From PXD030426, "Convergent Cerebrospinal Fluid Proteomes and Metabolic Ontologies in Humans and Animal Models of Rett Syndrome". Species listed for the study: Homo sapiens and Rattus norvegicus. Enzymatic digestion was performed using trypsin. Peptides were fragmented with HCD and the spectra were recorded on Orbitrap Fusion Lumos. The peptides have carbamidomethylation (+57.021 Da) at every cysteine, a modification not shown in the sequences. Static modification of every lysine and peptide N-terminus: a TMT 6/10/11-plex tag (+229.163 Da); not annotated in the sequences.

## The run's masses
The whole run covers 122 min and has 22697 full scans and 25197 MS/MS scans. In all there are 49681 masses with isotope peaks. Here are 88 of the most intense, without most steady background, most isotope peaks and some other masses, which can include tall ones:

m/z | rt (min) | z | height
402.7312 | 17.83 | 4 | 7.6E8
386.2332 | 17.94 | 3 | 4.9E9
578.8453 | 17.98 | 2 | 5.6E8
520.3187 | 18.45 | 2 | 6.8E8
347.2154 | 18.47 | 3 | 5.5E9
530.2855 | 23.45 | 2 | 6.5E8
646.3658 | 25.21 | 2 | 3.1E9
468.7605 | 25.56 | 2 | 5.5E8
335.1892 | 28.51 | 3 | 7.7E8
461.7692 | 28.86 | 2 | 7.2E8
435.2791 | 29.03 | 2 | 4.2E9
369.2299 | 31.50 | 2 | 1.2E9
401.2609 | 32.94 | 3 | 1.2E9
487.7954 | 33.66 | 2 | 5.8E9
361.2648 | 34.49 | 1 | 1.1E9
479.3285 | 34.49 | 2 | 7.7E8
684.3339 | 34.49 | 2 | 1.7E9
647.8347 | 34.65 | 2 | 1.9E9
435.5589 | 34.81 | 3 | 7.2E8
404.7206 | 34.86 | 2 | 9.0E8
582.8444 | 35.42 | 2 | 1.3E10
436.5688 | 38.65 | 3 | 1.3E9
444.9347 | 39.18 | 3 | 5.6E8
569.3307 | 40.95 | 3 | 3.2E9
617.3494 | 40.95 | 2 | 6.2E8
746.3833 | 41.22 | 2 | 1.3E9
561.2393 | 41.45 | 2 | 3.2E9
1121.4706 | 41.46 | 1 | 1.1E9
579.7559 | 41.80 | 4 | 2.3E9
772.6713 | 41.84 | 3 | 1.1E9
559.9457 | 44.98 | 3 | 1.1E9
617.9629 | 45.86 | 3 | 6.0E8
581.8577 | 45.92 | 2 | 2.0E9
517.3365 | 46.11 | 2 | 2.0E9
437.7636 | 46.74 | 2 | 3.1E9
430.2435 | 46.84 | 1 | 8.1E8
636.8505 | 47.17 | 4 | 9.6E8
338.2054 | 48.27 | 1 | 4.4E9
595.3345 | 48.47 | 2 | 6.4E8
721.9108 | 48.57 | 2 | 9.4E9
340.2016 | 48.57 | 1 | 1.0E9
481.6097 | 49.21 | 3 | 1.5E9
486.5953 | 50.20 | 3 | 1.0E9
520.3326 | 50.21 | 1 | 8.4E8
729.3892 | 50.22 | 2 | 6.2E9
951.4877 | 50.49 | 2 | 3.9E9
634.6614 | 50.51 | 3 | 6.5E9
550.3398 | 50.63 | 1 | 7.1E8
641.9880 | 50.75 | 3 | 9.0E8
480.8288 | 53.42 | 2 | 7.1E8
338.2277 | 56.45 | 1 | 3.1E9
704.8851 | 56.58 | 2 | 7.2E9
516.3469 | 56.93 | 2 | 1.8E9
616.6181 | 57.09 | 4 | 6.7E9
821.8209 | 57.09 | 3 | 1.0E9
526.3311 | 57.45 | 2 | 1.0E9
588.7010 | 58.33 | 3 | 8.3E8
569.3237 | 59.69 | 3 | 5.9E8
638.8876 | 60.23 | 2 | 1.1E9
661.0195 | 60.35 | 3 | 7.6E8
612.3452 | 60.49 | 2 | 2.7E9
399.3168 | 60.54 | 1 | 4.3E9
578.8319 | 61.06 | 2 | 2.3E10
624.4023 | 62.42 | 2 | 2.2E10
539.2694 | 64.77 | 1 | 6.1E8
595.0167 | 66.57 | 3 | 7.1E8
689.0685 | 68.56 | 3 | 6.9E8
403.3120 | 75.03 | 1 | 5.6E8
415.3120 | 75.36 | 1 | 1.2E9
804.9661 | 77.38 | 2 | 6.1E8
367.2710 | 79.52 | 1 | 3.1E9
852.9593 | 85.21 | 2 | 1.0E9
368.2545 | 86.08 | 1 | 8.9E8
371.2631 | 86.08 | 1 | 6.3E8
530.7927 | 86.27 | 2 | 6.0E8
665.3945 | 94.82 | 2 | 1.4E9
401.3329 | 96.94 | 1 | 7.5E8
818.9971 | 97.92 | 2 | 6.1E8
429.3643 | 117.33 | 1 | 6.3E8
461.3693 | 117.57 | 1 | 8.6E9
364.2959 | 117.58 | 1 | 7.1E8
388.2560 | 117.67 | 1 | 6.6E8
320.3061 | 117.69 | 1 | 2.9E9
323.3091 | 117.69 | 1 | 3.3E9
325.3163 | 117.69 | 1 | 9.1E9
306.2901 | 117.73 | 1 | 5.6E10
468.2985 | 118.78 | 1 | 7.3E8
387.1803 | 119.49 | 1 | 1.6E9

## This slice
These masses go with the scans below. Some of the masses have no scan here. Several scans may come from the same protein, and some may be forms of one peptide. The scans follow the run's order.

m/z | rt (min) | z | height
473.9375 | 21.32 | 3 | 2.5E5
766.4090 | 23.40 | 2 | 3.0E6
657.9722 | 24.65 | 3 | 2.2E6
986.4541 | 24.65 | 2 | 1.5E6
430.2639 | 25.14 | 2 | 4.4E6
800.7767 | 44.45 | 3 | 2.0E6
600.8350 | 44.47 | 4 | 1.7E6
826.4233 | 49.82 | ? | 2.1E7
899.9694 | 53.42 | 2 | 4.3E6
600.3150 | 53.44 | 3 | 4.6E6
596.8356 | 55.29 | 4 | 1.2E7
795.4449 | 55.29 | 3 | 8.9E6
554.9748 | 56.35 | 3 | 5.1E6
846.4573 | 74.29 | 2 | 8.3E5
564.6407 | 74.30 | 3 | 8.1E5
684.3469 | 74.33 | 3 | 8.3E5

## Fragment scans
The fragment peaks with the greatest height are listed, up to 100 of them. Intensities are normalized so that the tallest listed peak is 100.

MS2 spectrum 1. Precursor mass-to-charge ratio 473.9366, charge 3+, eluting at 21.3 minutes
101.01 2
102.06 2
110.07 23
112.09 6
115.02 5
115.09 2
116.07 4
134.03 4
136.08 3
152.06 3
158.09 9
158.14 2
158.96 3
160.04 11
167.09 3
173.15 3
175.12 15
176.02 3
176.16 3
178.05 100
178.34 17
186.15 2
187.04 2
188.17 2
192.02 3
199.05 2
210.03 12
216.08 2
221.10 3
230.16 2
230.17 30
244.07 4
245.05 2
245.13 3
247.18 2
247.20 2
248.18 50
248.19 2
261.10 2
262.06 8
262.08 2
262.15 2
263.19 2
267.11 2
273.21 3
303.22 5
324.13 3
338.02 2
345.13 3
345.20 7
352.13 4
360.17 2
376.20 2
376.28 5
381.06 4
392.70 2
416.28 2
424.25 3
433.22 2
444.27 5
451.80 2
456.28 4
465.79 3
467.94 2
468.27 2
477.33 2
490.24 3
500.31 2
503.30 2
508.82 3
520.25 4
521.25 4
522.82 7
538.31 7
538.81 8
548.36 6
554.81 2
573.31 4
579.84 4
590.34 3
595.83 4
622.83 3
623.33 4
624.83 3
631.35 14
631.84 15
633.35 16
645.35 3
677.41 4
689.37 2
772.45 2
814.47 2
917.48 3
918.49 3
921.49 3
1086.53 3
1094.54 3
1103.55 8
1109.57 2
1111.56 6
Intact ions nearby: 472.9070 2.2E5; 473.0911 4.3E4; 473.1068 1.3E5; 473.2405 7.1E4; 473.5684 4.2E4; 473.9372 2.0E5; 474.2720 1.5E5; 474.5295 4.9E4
What each peak is: {"cleaved tag": 230.17, "y1+": 175.12, "y1-NH3+": 158.09, "y7++ 13C": 538.81, "b1+": 345.20, "b5++": 522.82, "y7++": 538.31, "immonium R-NH3": 112.09, "b2+": 444.27, "b6++": 579.84, "b3+": 573.31, "y5++": 424.25, "b4++": 465.79, "y2-NH3+": 245.13, "y4+": 490.24, "y3+": 376.20, "immonium E": 102.06, "y2+": 262.15, "p-NH3+++": 468.27, "a2+": 416.28, "p-H2O+++": 467.94}
First choice: DVEKNNSR, 90%
From: Histone H1.4 (H1-4, P10412, Homo sapiens) (or a close relative)

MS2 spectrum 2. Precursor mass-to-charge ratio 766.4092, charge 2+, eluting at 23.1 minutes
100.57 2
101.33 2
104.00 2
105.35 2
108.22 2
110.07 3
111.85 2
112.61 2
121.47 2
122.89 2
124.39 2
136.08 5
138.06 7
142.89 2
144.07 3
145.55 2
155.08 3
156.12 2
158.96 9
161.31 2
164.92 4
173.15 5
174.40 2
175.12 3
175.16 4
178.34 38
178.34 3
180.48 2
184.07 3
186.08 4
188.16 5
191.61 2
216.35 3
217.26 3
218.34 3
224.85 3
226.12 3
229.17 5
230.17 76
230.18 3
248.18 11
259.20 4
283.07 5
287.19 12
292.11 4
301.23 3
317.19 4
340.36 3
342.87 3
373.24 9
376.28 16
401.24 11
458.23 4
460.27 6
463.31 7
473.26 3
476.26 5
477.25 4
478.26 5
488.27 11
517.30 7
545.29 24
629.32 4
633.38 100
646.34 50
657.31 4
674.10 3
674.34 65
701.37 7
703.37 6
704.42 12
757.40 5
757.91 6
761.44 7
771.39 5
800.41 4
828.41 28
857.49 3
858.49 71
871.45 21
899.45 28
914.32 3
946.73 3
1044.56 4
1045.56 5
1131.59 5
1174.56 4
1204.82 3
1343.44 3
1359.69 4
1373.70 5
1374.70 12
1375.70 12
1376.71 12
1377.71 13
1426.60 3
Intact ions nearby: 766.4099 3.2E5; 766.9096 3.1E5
What each peak is: {"y4+": 633.38, "cleaved tag": 230.17, "y7+": 858.49, "b5+": 674.34, "a5+": 646.34, "b8+": 899.45, "b7+": 828.41, "b4+": 545.29, "a8+": 871.45, "y1+": 376.28, "b1+": 287.19, "y5+": 704.42, "b3+": 488.27, "b2+": 401.24, "a2+": 373.24, "y2+": 463.31, "a4+": 517.30, "y6+": 761.44, "a3+": 460.27, "p-NH3++": 757.91, "p-H2O++": 757.40, "y10+": 1131.59, "b6+": 771.39, "b5-NH3+": 657.31, "y9+": 1044.56, "a1+": 259.20, "a7+": 800.41, "internal-PGA": 226.12, "internal-PG": 155.08}
First choice: GNSGEPGAP(ox)GSK, 75%
From: Collagen alpha-1(I) chain (COL1A1, P02452, Homo sapiens), if the peptide is right

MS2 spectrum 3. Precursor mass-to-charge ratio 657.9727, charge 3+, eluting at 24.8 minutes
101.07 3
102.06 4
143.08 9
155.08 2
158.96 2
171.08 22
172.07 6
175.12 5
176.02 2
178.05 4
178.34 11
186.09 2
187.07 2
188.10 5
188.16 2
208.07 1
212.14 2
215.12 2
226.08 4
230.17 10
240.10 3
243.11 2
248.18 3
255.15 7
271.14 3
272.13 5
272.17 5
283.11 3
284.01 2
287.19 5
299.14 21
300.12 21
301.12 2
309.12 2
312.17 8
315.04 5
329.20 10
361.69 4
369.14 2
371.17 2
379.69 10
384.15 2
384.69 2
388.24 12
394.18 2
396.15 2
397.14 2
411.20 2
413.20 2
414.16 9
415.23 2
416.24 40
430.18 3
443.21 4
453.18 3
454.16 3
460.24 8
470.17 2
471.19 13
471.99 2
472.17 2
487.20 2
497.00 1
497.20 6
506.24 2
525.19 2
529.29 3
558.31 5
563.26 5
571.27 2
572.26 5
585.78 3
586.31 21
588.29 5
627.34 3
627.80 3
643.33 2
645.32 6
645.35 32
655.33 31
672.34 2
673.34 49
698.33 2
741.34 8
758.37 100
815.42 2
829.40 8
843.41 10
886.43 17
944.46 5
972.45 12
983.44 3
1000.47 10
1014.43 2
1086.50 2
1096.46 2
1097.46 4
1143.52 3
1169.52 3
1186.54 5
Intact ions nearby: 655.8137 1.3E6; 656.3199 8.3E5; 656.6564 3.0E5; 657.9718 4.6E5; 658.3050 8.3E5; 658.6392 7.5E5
What each peak is: {"y7+": 758.37, "b5+": 673.34, "b2+": 416.24, "a5+": 645.35, "b5-H2O+": 655.33, "internal-P(ox)G": 171.08, "internal-P(ox)GQ": 299.14, "internal-EP(ox)G": 300.12, "b4+": 586.31, "y9+": 886.43, "internal-P(ox)GENG": 471.19, "b8+": 972.45, "a2+": 388.24, "b7+": 843.41, "y10+": 1000.47, "y3+": 329.20, "y7++": 379.69, "cleaved tag": 230.17, "internal-P(ox)G-CO": 143.08, "internal-P(ox)GEN": 414.16, "y3-NH3+": 312.17, "y7-NH3+": 741.34, "y8+": 829.40, "y4+": 460.24, "y2-NH3+": 255.15, "y6+": 645.32, "internal-NG": 172.07, "y1+": 175.12, "y5+": 588.29, "b1+": 287.19, "y2+": 272.17, "a8+": 944.46, "y12+": 1186.54, "a4+": 558.31, "immonium E": 102.06, "y4-NH3+": 443.21, "b3+": 529.29, "y10-NH3+": 983.44, "b10+": 1143.52, "immonium Q": 101.07, "internal-P(ox)GQM": 430.18, "y12-NH3+": 1169.52, "internal-GEN-H2O": 283.11, "internal-GEN": 301.12, "y5-NH3+": 571.27, "y7-NH3++": 371.17, "internal-GE": 187.07, "internal-P(ox)GQMG": 487.20, "internal-NGA": 243.11, "internal-GP": 155.08, "internal-GQ": 186.09, "a7+": 815.42, "b9+": 1086.50}
First choice: GEP(ox)GSP(ox)GENGAP(ox)GQMGPR, 90%
From: Collagen alpha-1(I) chain (COL1A1, P02452, Homo sapiens)

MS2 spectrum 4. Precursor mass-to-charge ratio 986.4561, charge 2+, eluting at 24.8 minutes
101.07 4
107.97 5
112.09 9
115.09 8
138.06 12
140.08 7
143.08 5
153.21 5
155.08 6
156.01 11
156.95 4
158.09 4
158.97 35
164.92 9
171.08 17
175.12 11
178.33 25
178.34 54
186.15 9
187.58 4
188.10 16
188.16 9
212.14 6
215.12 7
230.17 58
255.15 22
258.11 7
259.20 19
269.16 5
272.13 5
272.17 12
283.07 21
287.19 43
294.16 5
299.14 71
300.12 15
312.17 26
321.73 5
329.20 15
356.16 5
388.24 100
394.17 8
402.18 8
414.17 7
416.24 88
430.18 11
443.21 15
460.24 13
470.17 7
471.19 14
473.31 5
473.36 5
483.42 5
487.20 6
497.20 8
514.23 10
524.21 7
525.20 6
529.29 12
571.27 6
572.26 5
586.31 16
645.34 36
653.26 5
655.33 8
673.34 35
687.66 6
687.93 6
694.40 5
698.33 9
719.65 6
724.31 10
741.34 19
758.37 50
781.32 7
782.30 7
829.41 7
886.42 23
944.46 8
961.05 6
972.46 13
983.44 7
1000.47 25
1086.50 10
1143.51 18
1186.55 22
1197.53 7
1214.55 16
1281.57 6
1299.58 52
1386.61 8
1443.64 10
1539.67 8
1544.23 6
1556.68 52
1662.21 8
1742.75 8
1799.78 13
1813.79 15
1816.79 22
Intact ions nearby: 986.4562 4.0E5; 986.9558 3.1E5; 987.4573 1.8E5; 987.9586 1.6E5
The same neutral mass as scan 3, at another charge and at about the same time. Shared peaks include that scan's y1+, y2+, y3+, y4+, y7+, y8+, y9+ and y10+.
What each peak is: {"a2+": 388.24, "b2+": 416.24, "internal-P(ox)GQ": 299.14, "cleaved tag": 230.17, "y13+": 1299.58, "y16+": 1556.68, "y7+": 758.37, "b1+": 287.19, "a5+": 645.34, "b5+": 673.34, "y3-NH3+": 312.17, "y10+": 1000.47, "y9+": 886.42, "y2-NH3+": 255.15, "a1+": 259.20, "y7-NH3+": 741.34, "b10+": 1143.51, "internal-P(ox)G": 171.08, "b4+": 586.31, "b11+": 1214.55, "y3+": 329.20, "internal-EP(ox)G": 300.12, "y4-NH3+": 443.21, "internal-P(ox)GENG": 471.19, "b8+": 972.46, "y4+": 460.24, "b3+": 529.29, "y2+": 272.17, "internal-P(ox)GQM": 430.18, "y1+": 175.12, "y15+": 1443.64, "b9+": 1086.50, "immonium R-NH3": 112.09, "y14+": 1386.61, "a8+": 944.46, "b5-H2O+": 655.33, "b11-NH3+": 1197.53, "internal-P(ox)GS": 258.11, "internal-P(ox)GEN": 414.17, "y8+": 829.41, "y10-NH3+": 983.44, "y5-NH3+": 571.27, "internal-GP": 155.08, "internal-P(ox)GQMG": 487.20, "y13-H2O+": 1281.57, "internal-NGAP(ox)": 356.16, "internal-P(ox)G-CO": 143.08, "y1-NH3+": 158.09, "immonium Q": 101.07}
First choice: GEP(ox)GSP(ox)GENGAP(ox)GQMGPR, 75%
From: Collagen alpha-1(I) chain (COL1A1, P02452, Homo sapiens), if the peptide is right

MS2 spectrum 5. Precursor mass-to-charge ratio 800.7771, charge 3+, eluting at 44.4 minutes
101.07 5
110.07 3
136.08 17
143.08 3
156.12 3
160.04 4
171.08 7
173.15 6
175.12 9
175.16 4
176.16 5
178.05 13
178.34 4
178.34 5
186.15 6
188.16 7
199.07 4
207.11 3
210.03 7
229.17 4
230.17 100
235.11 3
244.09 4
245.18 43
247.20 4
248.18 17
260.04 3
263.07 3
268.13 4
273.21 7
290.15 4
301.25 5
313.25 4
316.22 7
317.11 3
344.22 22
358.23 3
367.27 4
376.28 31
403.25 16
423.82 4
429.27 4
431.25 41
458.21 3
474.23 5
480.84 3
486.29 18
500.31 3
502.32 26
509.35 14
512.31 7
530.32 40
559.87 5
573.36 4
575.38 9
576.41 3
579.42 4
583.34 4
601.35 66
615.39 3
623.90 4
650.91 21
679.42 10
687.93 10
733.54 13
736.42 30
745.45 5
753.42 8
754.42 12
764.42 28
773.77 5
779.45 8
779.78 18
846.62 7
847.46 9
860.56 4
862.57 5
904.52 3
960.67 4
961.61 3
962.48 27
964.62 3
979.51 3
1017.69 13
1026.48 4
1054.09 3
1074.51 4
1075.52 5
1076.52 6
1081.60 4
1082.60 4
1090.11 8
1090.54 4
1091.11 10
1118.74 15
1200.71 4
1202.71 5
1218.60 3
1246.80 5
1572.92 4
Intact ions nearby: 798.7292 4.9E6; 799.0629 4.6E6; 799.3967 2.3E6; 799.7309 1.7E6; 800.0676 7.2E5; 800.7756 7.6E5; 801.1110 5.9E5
What each peak is: {"cleaved tag": 230.17, "b4+": 601.35, "b2+": 431.25, "b3+": 530.32, "y1+": 376.28, "a5+": 736.42, "b5+": 764.42, "b7-CH4SO+": 962.48, "a3+": 502.32, "b1+": 344.22, "p-CH4SO+++ 13C": 779.78, "immonium Y": 136.08, "a2+": 403.25, "y6+": 1118.74, "y5++": 509.35, "y2+": 733.54, "y5+": 1017.69, "y8++": 687.93, "y8-NH3++": 679.42, "b6-CH4SO+": 847.46, "p-CH4SO+++": 779.45, "a1+": 316.22, "b3-H2O+": 512.31, "y3+": 846.62, "immonium Q": 101.07, "y9++": 745.45, "y6++": 559.87, "y7+": 1246.80, "internal-DQ": 244.09, "y3++": 423.82, "y7++": 623.90, "b7+": 1026.48, "y4+": 960.67, "b8-CH4SO+": 1090.54, "y10-CH4SO+": 1572.92, "y2++": 367.27, "a4+": 573.36, "b4-H2O+": 583.34, "y4++": 480.84, "b9-CH4SO+": 1218.60, "y7-NH3++": 615.39, "internal-M(ox)D": 263.07, "internal-AY": 235.11, "internal-AY-CO": 207.11}
First choice: NSVAYM(ox)DQQTGNLKK, 99%
From: Collagen alpha-1(I) chain (COL1A1, P02452, Homo sapiens)

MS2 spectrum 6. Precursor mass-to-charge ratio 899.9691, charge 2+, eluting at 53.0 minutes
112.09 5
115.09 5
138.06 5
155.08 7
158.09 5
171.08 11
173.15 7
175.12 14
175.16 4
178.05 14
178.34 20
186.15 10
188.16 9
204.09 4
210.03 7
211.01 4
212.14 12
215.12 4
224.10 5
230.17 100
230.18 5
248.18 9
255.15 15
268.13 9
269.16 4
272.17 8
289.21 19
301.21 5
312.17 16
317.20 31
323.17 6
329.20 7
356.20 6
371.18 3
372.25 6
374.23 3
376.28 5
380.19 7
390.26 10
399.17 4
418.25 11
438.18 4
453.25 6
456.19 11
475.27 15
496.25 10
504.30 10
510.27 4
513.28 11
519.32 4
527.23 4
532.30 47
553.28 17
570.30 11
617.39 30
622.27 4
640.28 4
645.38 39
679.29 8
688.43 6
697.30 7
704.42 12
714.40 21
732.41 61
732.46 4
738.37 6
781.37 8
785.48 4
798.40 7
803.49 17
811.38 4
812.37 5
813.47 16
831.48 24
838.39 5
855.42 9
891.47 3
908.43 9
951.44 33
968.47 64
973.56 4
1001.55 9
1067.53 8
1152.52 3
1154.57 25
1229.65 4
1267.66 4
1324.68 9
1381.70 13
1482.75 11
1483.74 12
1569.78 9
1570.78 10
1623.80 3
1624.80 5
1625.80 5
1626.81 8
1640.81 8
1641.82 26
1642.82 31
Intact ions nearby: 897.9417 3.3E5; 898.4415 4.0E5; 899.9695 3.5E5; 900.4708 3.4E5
What each peak is: {"cleaved tag": 230.17, "y10+": 968.47, "b6+": 732.41, "b4+": 532.30, "b5+": 645.38, "y10-NH3+": 951.44, "b1+": 317.20, "a5+": 617.39, "y12+": 1154.57, "b7+": 831.48, "b6-H2O+": 714.40, "a1+": 289.21, "a7+": 803.49, "y6-NH3+": 553.28, "y3-NH3+": 312.17, "b7-H2O+": 813.47, "y2-NH3+": 255.15, "b3+": 475.27, "y1+": 175.12, "y15+": 1381.70, "y16+ 13C": 1483.74, "a6+": 704.42, "internal-P(ox)G": 171.08, "y6+": 570.30, "y5+": 513.28, "y16+": 1482.75, "b2+": 418.25, "internal-P(ox)GPMG": 456.19, "a4+": 504.30, "y5-NH3+": 496.25, "a2+": 390.26, "b9+": 1001.55, "y9+": 855.42, "internal-P(ox)GP": 268.13, "y14+": 1324.68, "y2+": 272.17, "y11+": 1067.53, "y8-NH3+": 781.37, "y8+": 798.40, "internal-GP": 155.08, "y3+": 329.20, "y9-NH3+": 838.39, "immonium R-NH3": 112.09, "y1-NH3+": 158.09, "internal-P(ox)GPM": 399.17, "b11+": 1229.65, "internal-PMGPSG": 527.23, "a9+": 973.56, "y13+": 1267.66}
First choice: STGGISVP(ox)GPMGPSGPR, 99%
From: Collagen alpha-1(I) chain (COL1A1, P02452, Homo sapiens)

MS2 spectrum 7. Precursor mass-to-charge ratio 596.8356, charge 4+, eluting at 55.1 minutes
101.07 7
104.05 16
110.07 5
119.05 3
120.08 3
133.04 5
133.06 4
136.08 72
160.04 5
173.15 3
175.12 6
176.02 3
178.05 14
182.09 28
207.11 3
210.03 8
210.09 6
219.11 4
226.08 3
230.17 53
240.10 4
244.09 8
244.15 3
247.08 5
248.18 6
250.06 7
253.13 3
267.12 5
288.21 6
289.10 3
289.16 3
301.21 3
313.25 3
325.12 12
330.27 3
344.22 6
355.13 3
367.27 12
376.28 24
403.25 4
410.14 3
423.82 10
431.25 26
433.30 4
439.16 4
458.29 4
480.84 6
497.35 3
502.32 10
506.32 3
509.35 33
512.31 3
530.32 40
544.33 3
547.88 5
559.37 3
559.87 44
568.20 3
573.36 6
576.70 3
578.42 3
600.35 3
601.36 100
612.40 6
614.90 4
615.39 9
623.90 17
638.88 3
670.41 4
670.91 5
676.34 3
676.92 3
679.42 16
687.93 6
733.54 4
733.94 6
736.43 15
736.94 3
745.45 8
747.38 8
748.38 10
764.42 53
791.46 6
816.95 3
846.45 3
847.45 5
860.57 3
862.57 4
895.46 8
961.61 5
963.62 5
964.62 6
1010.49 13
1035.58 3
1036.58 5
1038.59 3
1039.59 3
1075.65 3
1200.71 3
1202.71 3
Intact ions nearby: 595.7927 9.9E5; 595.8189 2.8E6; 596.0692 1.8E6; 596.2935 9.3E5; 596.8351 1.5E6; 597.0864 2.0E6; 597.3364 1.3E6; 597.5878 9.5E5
Against scan 5, this peptide measures about 16.00 Da lighter. Recurring here: scan 5's y2++, y3++, y4++, y5++, y6++, y7++, y8++ and y9++. Moved by the same mass: that scan's b7+ to 1010.49.
What each peak is: {"b4+": 601.36, "immonium Y": 136.08, "cleaved tag": 230.17, "b5+": 764.42, "y6++": 559.87, "b3+": 530.32, "y5++": 509.35, "b2+": 431.25, "y1+": 376.28, "y7++": 623.90, "y8-NH3++": 679.42, "immonium M": 104.05, "a5+": 736.43, "b7+": 1010.49, "y2++": 367.27, "a3+": 502.32, "y3++": 423.82, "y7-NH3++": 615.39, "b6+": 895.46, "internal-DQ": 244.09, "y9++": 745.45, "immonium Q": 101.07, "y4++": 480.84, "b1+": 344.22, "a4+": 573.36, "y8++": 687.93, "internal-MD": 247.08, "a2+": 403.25, "y7-H2O++": 614.90, "y2+": 733.54, "b3-H2O+": 512.31, "y9-NH3++": 736.94, "internal-YMD": 410.14}
First choice: NSVAYMDQQTGNLKK, 99%
From: Collagen alpha-1(I) chain (COL1A1, P02452, Homo sapiens)

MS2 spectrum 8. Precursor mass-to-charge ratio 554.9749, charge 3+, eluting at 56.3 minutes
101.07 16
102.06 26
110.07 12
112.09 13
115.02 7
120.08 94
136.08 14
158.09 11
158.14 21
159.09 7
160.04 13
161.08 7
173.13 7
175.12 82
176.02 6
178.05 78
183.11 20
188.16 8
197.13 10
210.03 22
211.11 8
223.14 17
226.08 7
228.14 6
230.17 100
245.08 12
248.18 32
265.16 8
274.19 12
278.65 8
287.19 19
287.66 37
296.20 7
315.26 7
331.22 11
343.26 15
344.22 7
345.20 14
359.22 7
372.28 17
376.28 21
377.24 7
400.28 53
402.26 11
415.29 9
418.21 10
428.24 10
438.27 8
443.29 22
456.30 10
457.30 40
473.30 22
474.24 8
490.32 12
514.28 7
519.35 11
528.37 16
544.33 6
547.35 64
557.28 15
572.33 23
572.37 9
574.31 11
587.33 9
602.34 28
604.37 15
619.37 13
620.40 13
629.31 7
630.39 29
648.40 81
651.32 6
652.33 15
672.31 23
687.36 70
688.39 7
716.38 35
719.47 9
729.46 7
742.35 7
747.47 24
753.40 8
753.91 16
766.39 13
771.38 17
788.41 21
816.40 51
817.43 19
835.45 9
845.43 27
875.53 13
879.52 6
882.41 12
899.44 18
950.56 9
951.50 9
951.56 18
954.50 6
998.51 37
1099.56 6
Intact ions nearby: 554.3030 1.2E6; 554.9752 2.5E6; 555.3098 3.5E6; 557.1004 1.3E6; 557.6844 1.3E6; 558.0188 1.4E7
What each peak is: {"cleaved tag": 230.17, "immonium F": 120.08, "y1+": 175.12, "b4+": 648.40, "b3+": 547.35, "b2+": 400.28, "y4++": 287.66, "y8-NH3+": 998.51, "b4-H2O+": 630.39, "immonium E": 102.06, "b5+": 747.47, "y5-NH3+": 672.31, "y6+": 788.41, "b1+": 287.19, "y7-NH3+": 899.44, "y3++": 223.14, "y6-NH3+": 771.38, "a2+": 372.28, "immonium Q": 101.07, "y4-NH3+": 557.28, "b6+": 875.53, "immonium R-NH3": 112.09, "a4+": 620.40, "y1-NH3+": 158.09, "y4+": 574.31, "y2+": 331.22, "a3+": 519.35, "y3-NH3+": 428.24, "a5+": 719.47, "y4-H2O++": 278.65, "b5-H2O+": 729.46, "y9-NH3+": 1099.56}
First choice: GIFTVQVDENRR, 99%
From: Laminin subunit alpha-2 (LAMA2, P24043, Homo sapiens)

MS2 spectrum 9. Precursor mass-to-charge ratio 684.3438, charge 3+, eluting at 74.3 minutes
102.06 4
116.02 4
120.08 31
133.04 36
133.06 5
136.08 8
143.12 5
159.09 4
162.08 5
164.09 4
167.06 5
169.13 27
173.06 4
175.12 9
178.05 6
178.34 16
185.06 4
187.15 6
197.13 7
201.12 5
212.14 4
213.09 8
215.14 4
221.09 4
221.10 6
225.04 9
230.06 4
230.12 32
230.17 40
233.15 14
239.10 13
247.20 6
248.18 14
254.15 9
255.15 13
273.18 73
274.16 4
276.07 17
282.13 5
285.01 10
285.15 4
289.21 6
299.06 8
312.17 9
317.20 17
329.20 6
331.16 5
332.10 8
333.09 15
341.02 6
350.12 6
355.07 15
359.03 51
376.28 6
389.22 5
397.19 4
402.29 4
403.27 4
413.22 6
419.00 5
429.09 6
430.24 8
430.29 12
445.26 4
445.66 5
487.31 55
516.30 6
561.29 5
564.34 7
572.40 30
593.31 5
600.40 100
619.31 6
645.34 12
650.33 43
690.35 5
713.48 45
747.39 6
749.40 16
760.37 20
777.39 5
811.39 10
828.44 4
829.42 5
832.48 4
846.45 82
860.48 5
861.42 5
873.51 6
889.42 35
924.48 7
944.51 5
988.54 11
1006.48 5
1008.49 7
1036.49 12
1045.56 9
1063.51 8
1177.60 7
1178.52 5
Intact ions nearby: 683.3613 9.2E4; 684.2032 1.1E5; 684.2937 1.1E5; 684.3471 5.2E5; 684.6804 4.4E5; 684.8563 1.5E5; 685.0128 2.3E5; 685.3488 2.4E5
What each peak is: {"b4+": 600.40, "y8+": 846.45, "b3+": 487.31, "b5+": 713.48, "y6+": 650.33, "cleaved tag": 230.17, "immonium C(cam)": 133.04, "a4+": 572.40, "b1+": 317.20, "y7+": 749.40, "internal-CDG": 333.09, "y2-NH3+": 255.15, "b2+": 430.29, "b7+": 988.54, "y15++": 811.39, "y3-NH3+": 312.17, "b8+": 1045.56, "y1+": 175.12, "internal-PVG": 254.15, "y4+": 430.24, "immonium Y": 136.08, "y10+": 1063.51, "a1+": 289.21, "y4-NH3+": 413.22, "b6+": 873.51, "y3+": 329.20, "y11+": 1178.52, "y8-NH3+": 829.42, "y5+": 593.31, "y9+": 1006.48, "y8-H2O+": 828.44, "a2+": 402.29}
First choice: SLGLICDGCPVGYTGPR, 99%
From: Laminin subunit alpha-2 (LAMA2, P24043, Homo sapiens)

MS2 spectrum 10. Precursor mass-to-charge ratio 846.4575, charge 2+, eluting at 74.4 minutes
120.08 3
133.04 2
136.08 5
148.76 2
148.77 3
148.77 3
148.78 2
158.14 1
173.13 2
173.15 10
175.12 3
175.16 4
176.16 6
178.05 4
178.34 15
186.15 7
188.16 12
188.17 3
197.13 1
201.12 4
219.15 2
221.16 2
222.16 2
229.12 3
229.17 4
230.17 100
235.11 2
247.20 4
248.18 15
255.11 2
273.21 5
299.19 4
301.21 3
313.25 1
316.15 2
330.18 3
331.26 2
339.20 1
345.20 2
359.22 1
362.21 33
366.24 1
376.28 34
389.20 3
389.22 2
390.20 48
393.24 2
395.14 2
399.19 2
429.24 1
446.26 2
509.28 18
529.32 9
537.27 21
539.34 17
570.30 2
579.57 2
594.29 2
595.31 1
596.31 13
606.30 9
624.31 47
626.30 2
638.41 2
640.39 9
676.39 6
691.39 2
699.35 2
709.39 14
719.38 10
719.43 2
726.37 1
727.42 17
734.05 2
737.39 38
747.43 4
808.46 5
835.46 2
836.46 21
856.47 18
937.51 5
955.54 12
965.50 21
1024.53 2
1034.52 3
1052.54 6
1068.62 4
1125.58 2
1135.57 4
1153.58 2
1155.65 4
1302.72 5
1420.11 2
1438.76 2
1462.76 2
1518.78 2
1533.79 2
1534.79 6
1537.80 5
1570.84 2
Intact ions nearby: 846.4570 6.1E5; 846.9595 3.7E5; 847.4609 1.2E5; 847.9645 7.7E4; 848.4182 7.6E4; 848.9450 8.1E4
What each peak is: {"cleaved tag": 230.17, "b1+": 390.20, "b3+": 624.31, "b4+": 737.39, "y1+": 376.28, "a1+": 362.21, "b5+": 836.46, "b6+": 965.50, "b2+": 537.27, "a2+": 509.28, "y5+": 856.47, "y4+": 727.42, "y2+": 539.34, "a4+": 709.39, "a3+": 596.31, "y6+": 955.54, "b4-H2O+": 719.38, "b3-H2O+": 606.30, "y3+": 640.39, "b7+": 1052.54, "immonium Y": 136.08, "a5+": 808.46, "a6+": 937.51, "y9+": 1302.72, "y8+": 1155.65, "b8-H2O+": 1135.57, "y7+": 1068.62, "internal-SL": 201.12, "immonium F": 120.08, "b7-H2O+": 1034.52, "internal-VE": 229.12, "immonium C(cam)": 133.04, "b8+": 1153.58, "a8+": 1125.58, "internal-SL-CO": 173.13, "internal-FS": 235.11, "internal-VES": 316.15, "internal-SLVE": 429.24}
First choice: CFSLVESTYK, 99%
From: N-acetylglucosamine-1-phosphotransferase subunit gamma (GNPTG, Q9UJJ9, Homo sapiens)

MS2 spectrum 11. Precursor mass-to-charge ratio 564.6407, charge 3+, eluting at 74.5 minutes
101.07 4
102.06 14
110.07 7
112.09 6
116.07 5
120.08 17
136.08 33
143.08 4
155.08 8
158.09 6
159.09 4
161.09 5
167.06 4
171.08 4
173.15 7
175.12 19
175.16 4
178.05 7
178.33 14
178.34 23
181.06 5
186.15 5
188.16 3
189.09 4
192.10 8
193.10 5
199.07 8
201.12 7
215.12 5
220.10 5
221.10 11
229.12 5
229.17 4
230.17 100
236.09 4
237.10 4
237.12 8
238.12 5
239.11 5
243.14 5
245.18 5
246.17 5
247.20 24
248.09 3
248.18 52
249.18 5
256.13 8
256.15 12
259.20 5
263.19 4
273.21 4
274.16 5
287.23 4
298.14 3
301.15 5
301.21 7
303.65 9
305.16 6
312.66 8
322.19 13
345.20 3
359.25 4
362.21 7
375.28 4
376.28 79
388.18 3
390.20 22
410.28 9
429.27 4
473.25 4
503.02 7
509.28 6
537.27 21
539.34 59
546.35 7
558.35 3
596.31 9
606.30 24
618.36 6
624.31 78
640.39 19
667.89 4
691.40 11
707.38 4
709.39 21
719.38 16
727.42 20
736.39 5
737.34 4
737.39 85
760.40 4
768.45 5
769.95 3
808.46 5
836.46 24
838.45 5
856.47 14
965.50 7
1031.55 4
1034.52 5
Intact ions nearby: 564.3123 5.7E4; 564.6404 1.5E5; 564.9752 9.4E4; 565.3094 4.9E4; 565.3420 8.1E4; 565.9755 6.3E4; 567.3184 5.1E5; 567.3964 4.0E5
The same neutral mass as scan 10, in a different charge state and at about the same time. The peaks in common include scan 10's b4+, b5+, b6+, y1+, y2+, y3+, y4+ and y5+.
What each peak is: {"cleaved tag": 230.17, "b4+": 737.39, "y1+": 376.28, "b3+": 624.31, "y2+": 539.34, "immonium Y": 136.08, "b3-H2O+": 606.30, "b5+": 836.46, "b1+": 390.20, "b2+": 537.27, "a4+": 709.39, "y4+": 727.42, "y3+": 640.39, "immonium F": 120.08, "b4-H2O+": 719.38, "immonium E": 102.06, "y5+": 856.47, "a3+": 596.31, "internal-SL": 201.12, "a1+": 362.21, "b6+": 965.50, "a2+": 509.28, "b7-H2O+": 1034.52, "y5-H2O+": 838.45, "internal-ST-CO": 161.09, "internal-VE": 229.12, "a5+": 808.46, "internal-ST-H2O": 171.08, "internal-ST": 189.09, "y1-NH3+": 359.25}
First choice: CFSLVESTYK, 99%
From: N-acetylglucosamine-1-phosphotransferase subunit gamma (GNPTG, Q9UJJ9, Homo sapiens)

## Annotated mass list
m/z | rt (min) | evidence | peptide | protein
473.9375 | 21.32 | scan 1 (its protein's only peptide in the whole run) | DVEKNNSR | H1-4 (or a close relative) (rests on one peptide)
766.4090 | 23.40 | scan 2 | GNSGEPGAP(ox)GSK (uncertain) | COL1A1, if the peptide is right
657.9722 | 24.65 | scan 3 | GEP(ox)GSP(ox)GENGAP(ox)GQMGPR | COL1A1
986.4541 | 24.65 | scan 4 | GEP(ox)GSP(ox)GENGAP(ox)GQMGPR (uncertain) | COL1A1, if the peptide is right
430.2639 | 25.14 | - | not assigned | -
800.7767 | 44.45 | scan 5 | NSVAYM(ox)DQQTGNLKK | COL1A1
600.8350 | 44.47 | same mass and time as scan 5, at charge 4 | NSVAYM(ox)DQQTGNLKK | COL1A1
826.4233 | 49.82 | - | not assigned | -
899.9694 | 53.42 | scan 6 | STGGISVP(ox)GPMGPSGPR | COL1A1
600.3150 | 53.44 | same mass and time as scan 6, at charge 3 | STGGISVP(ox)GPMGPSGPR | COL1A1
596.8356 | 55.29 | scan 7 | NSVAYMDQQTGNLKK | COL1A1
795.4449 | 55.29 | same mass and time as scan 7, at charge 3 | NSVAYMDQQTGNLKK | COL1A1
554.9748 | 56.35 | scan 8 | GIFTVQVDENRR | LAMA2
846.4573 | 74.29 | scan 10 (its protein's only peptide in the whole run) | CFSLVESTYK | GNPTG (rests on one peptide)
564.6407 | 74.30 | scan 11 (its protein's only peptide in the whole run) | CFSLVESTYK | GNPTG (rests on one peptide)
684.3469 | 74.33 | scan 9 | SLGLICDGCPVGYTGPR | LAMA2

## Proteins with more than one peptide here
- Scans 3, 5, 6 and 7: 3 peptides of Collagen alpha-1(I) chain (COL1A1, P02452, Homo sapiens). These scans cover residues 171-187, 287-304 and 1372-1386 of its 1464 residues. Scans 2 and 4 may belong here too.
- Scans 8 and 9: 2 peptides of Laminin subunit alpha-2 (LAMA2, P24043, Homo sapiens). These scans cover residues 827-843 and 2633-2644 of its 3122 residues.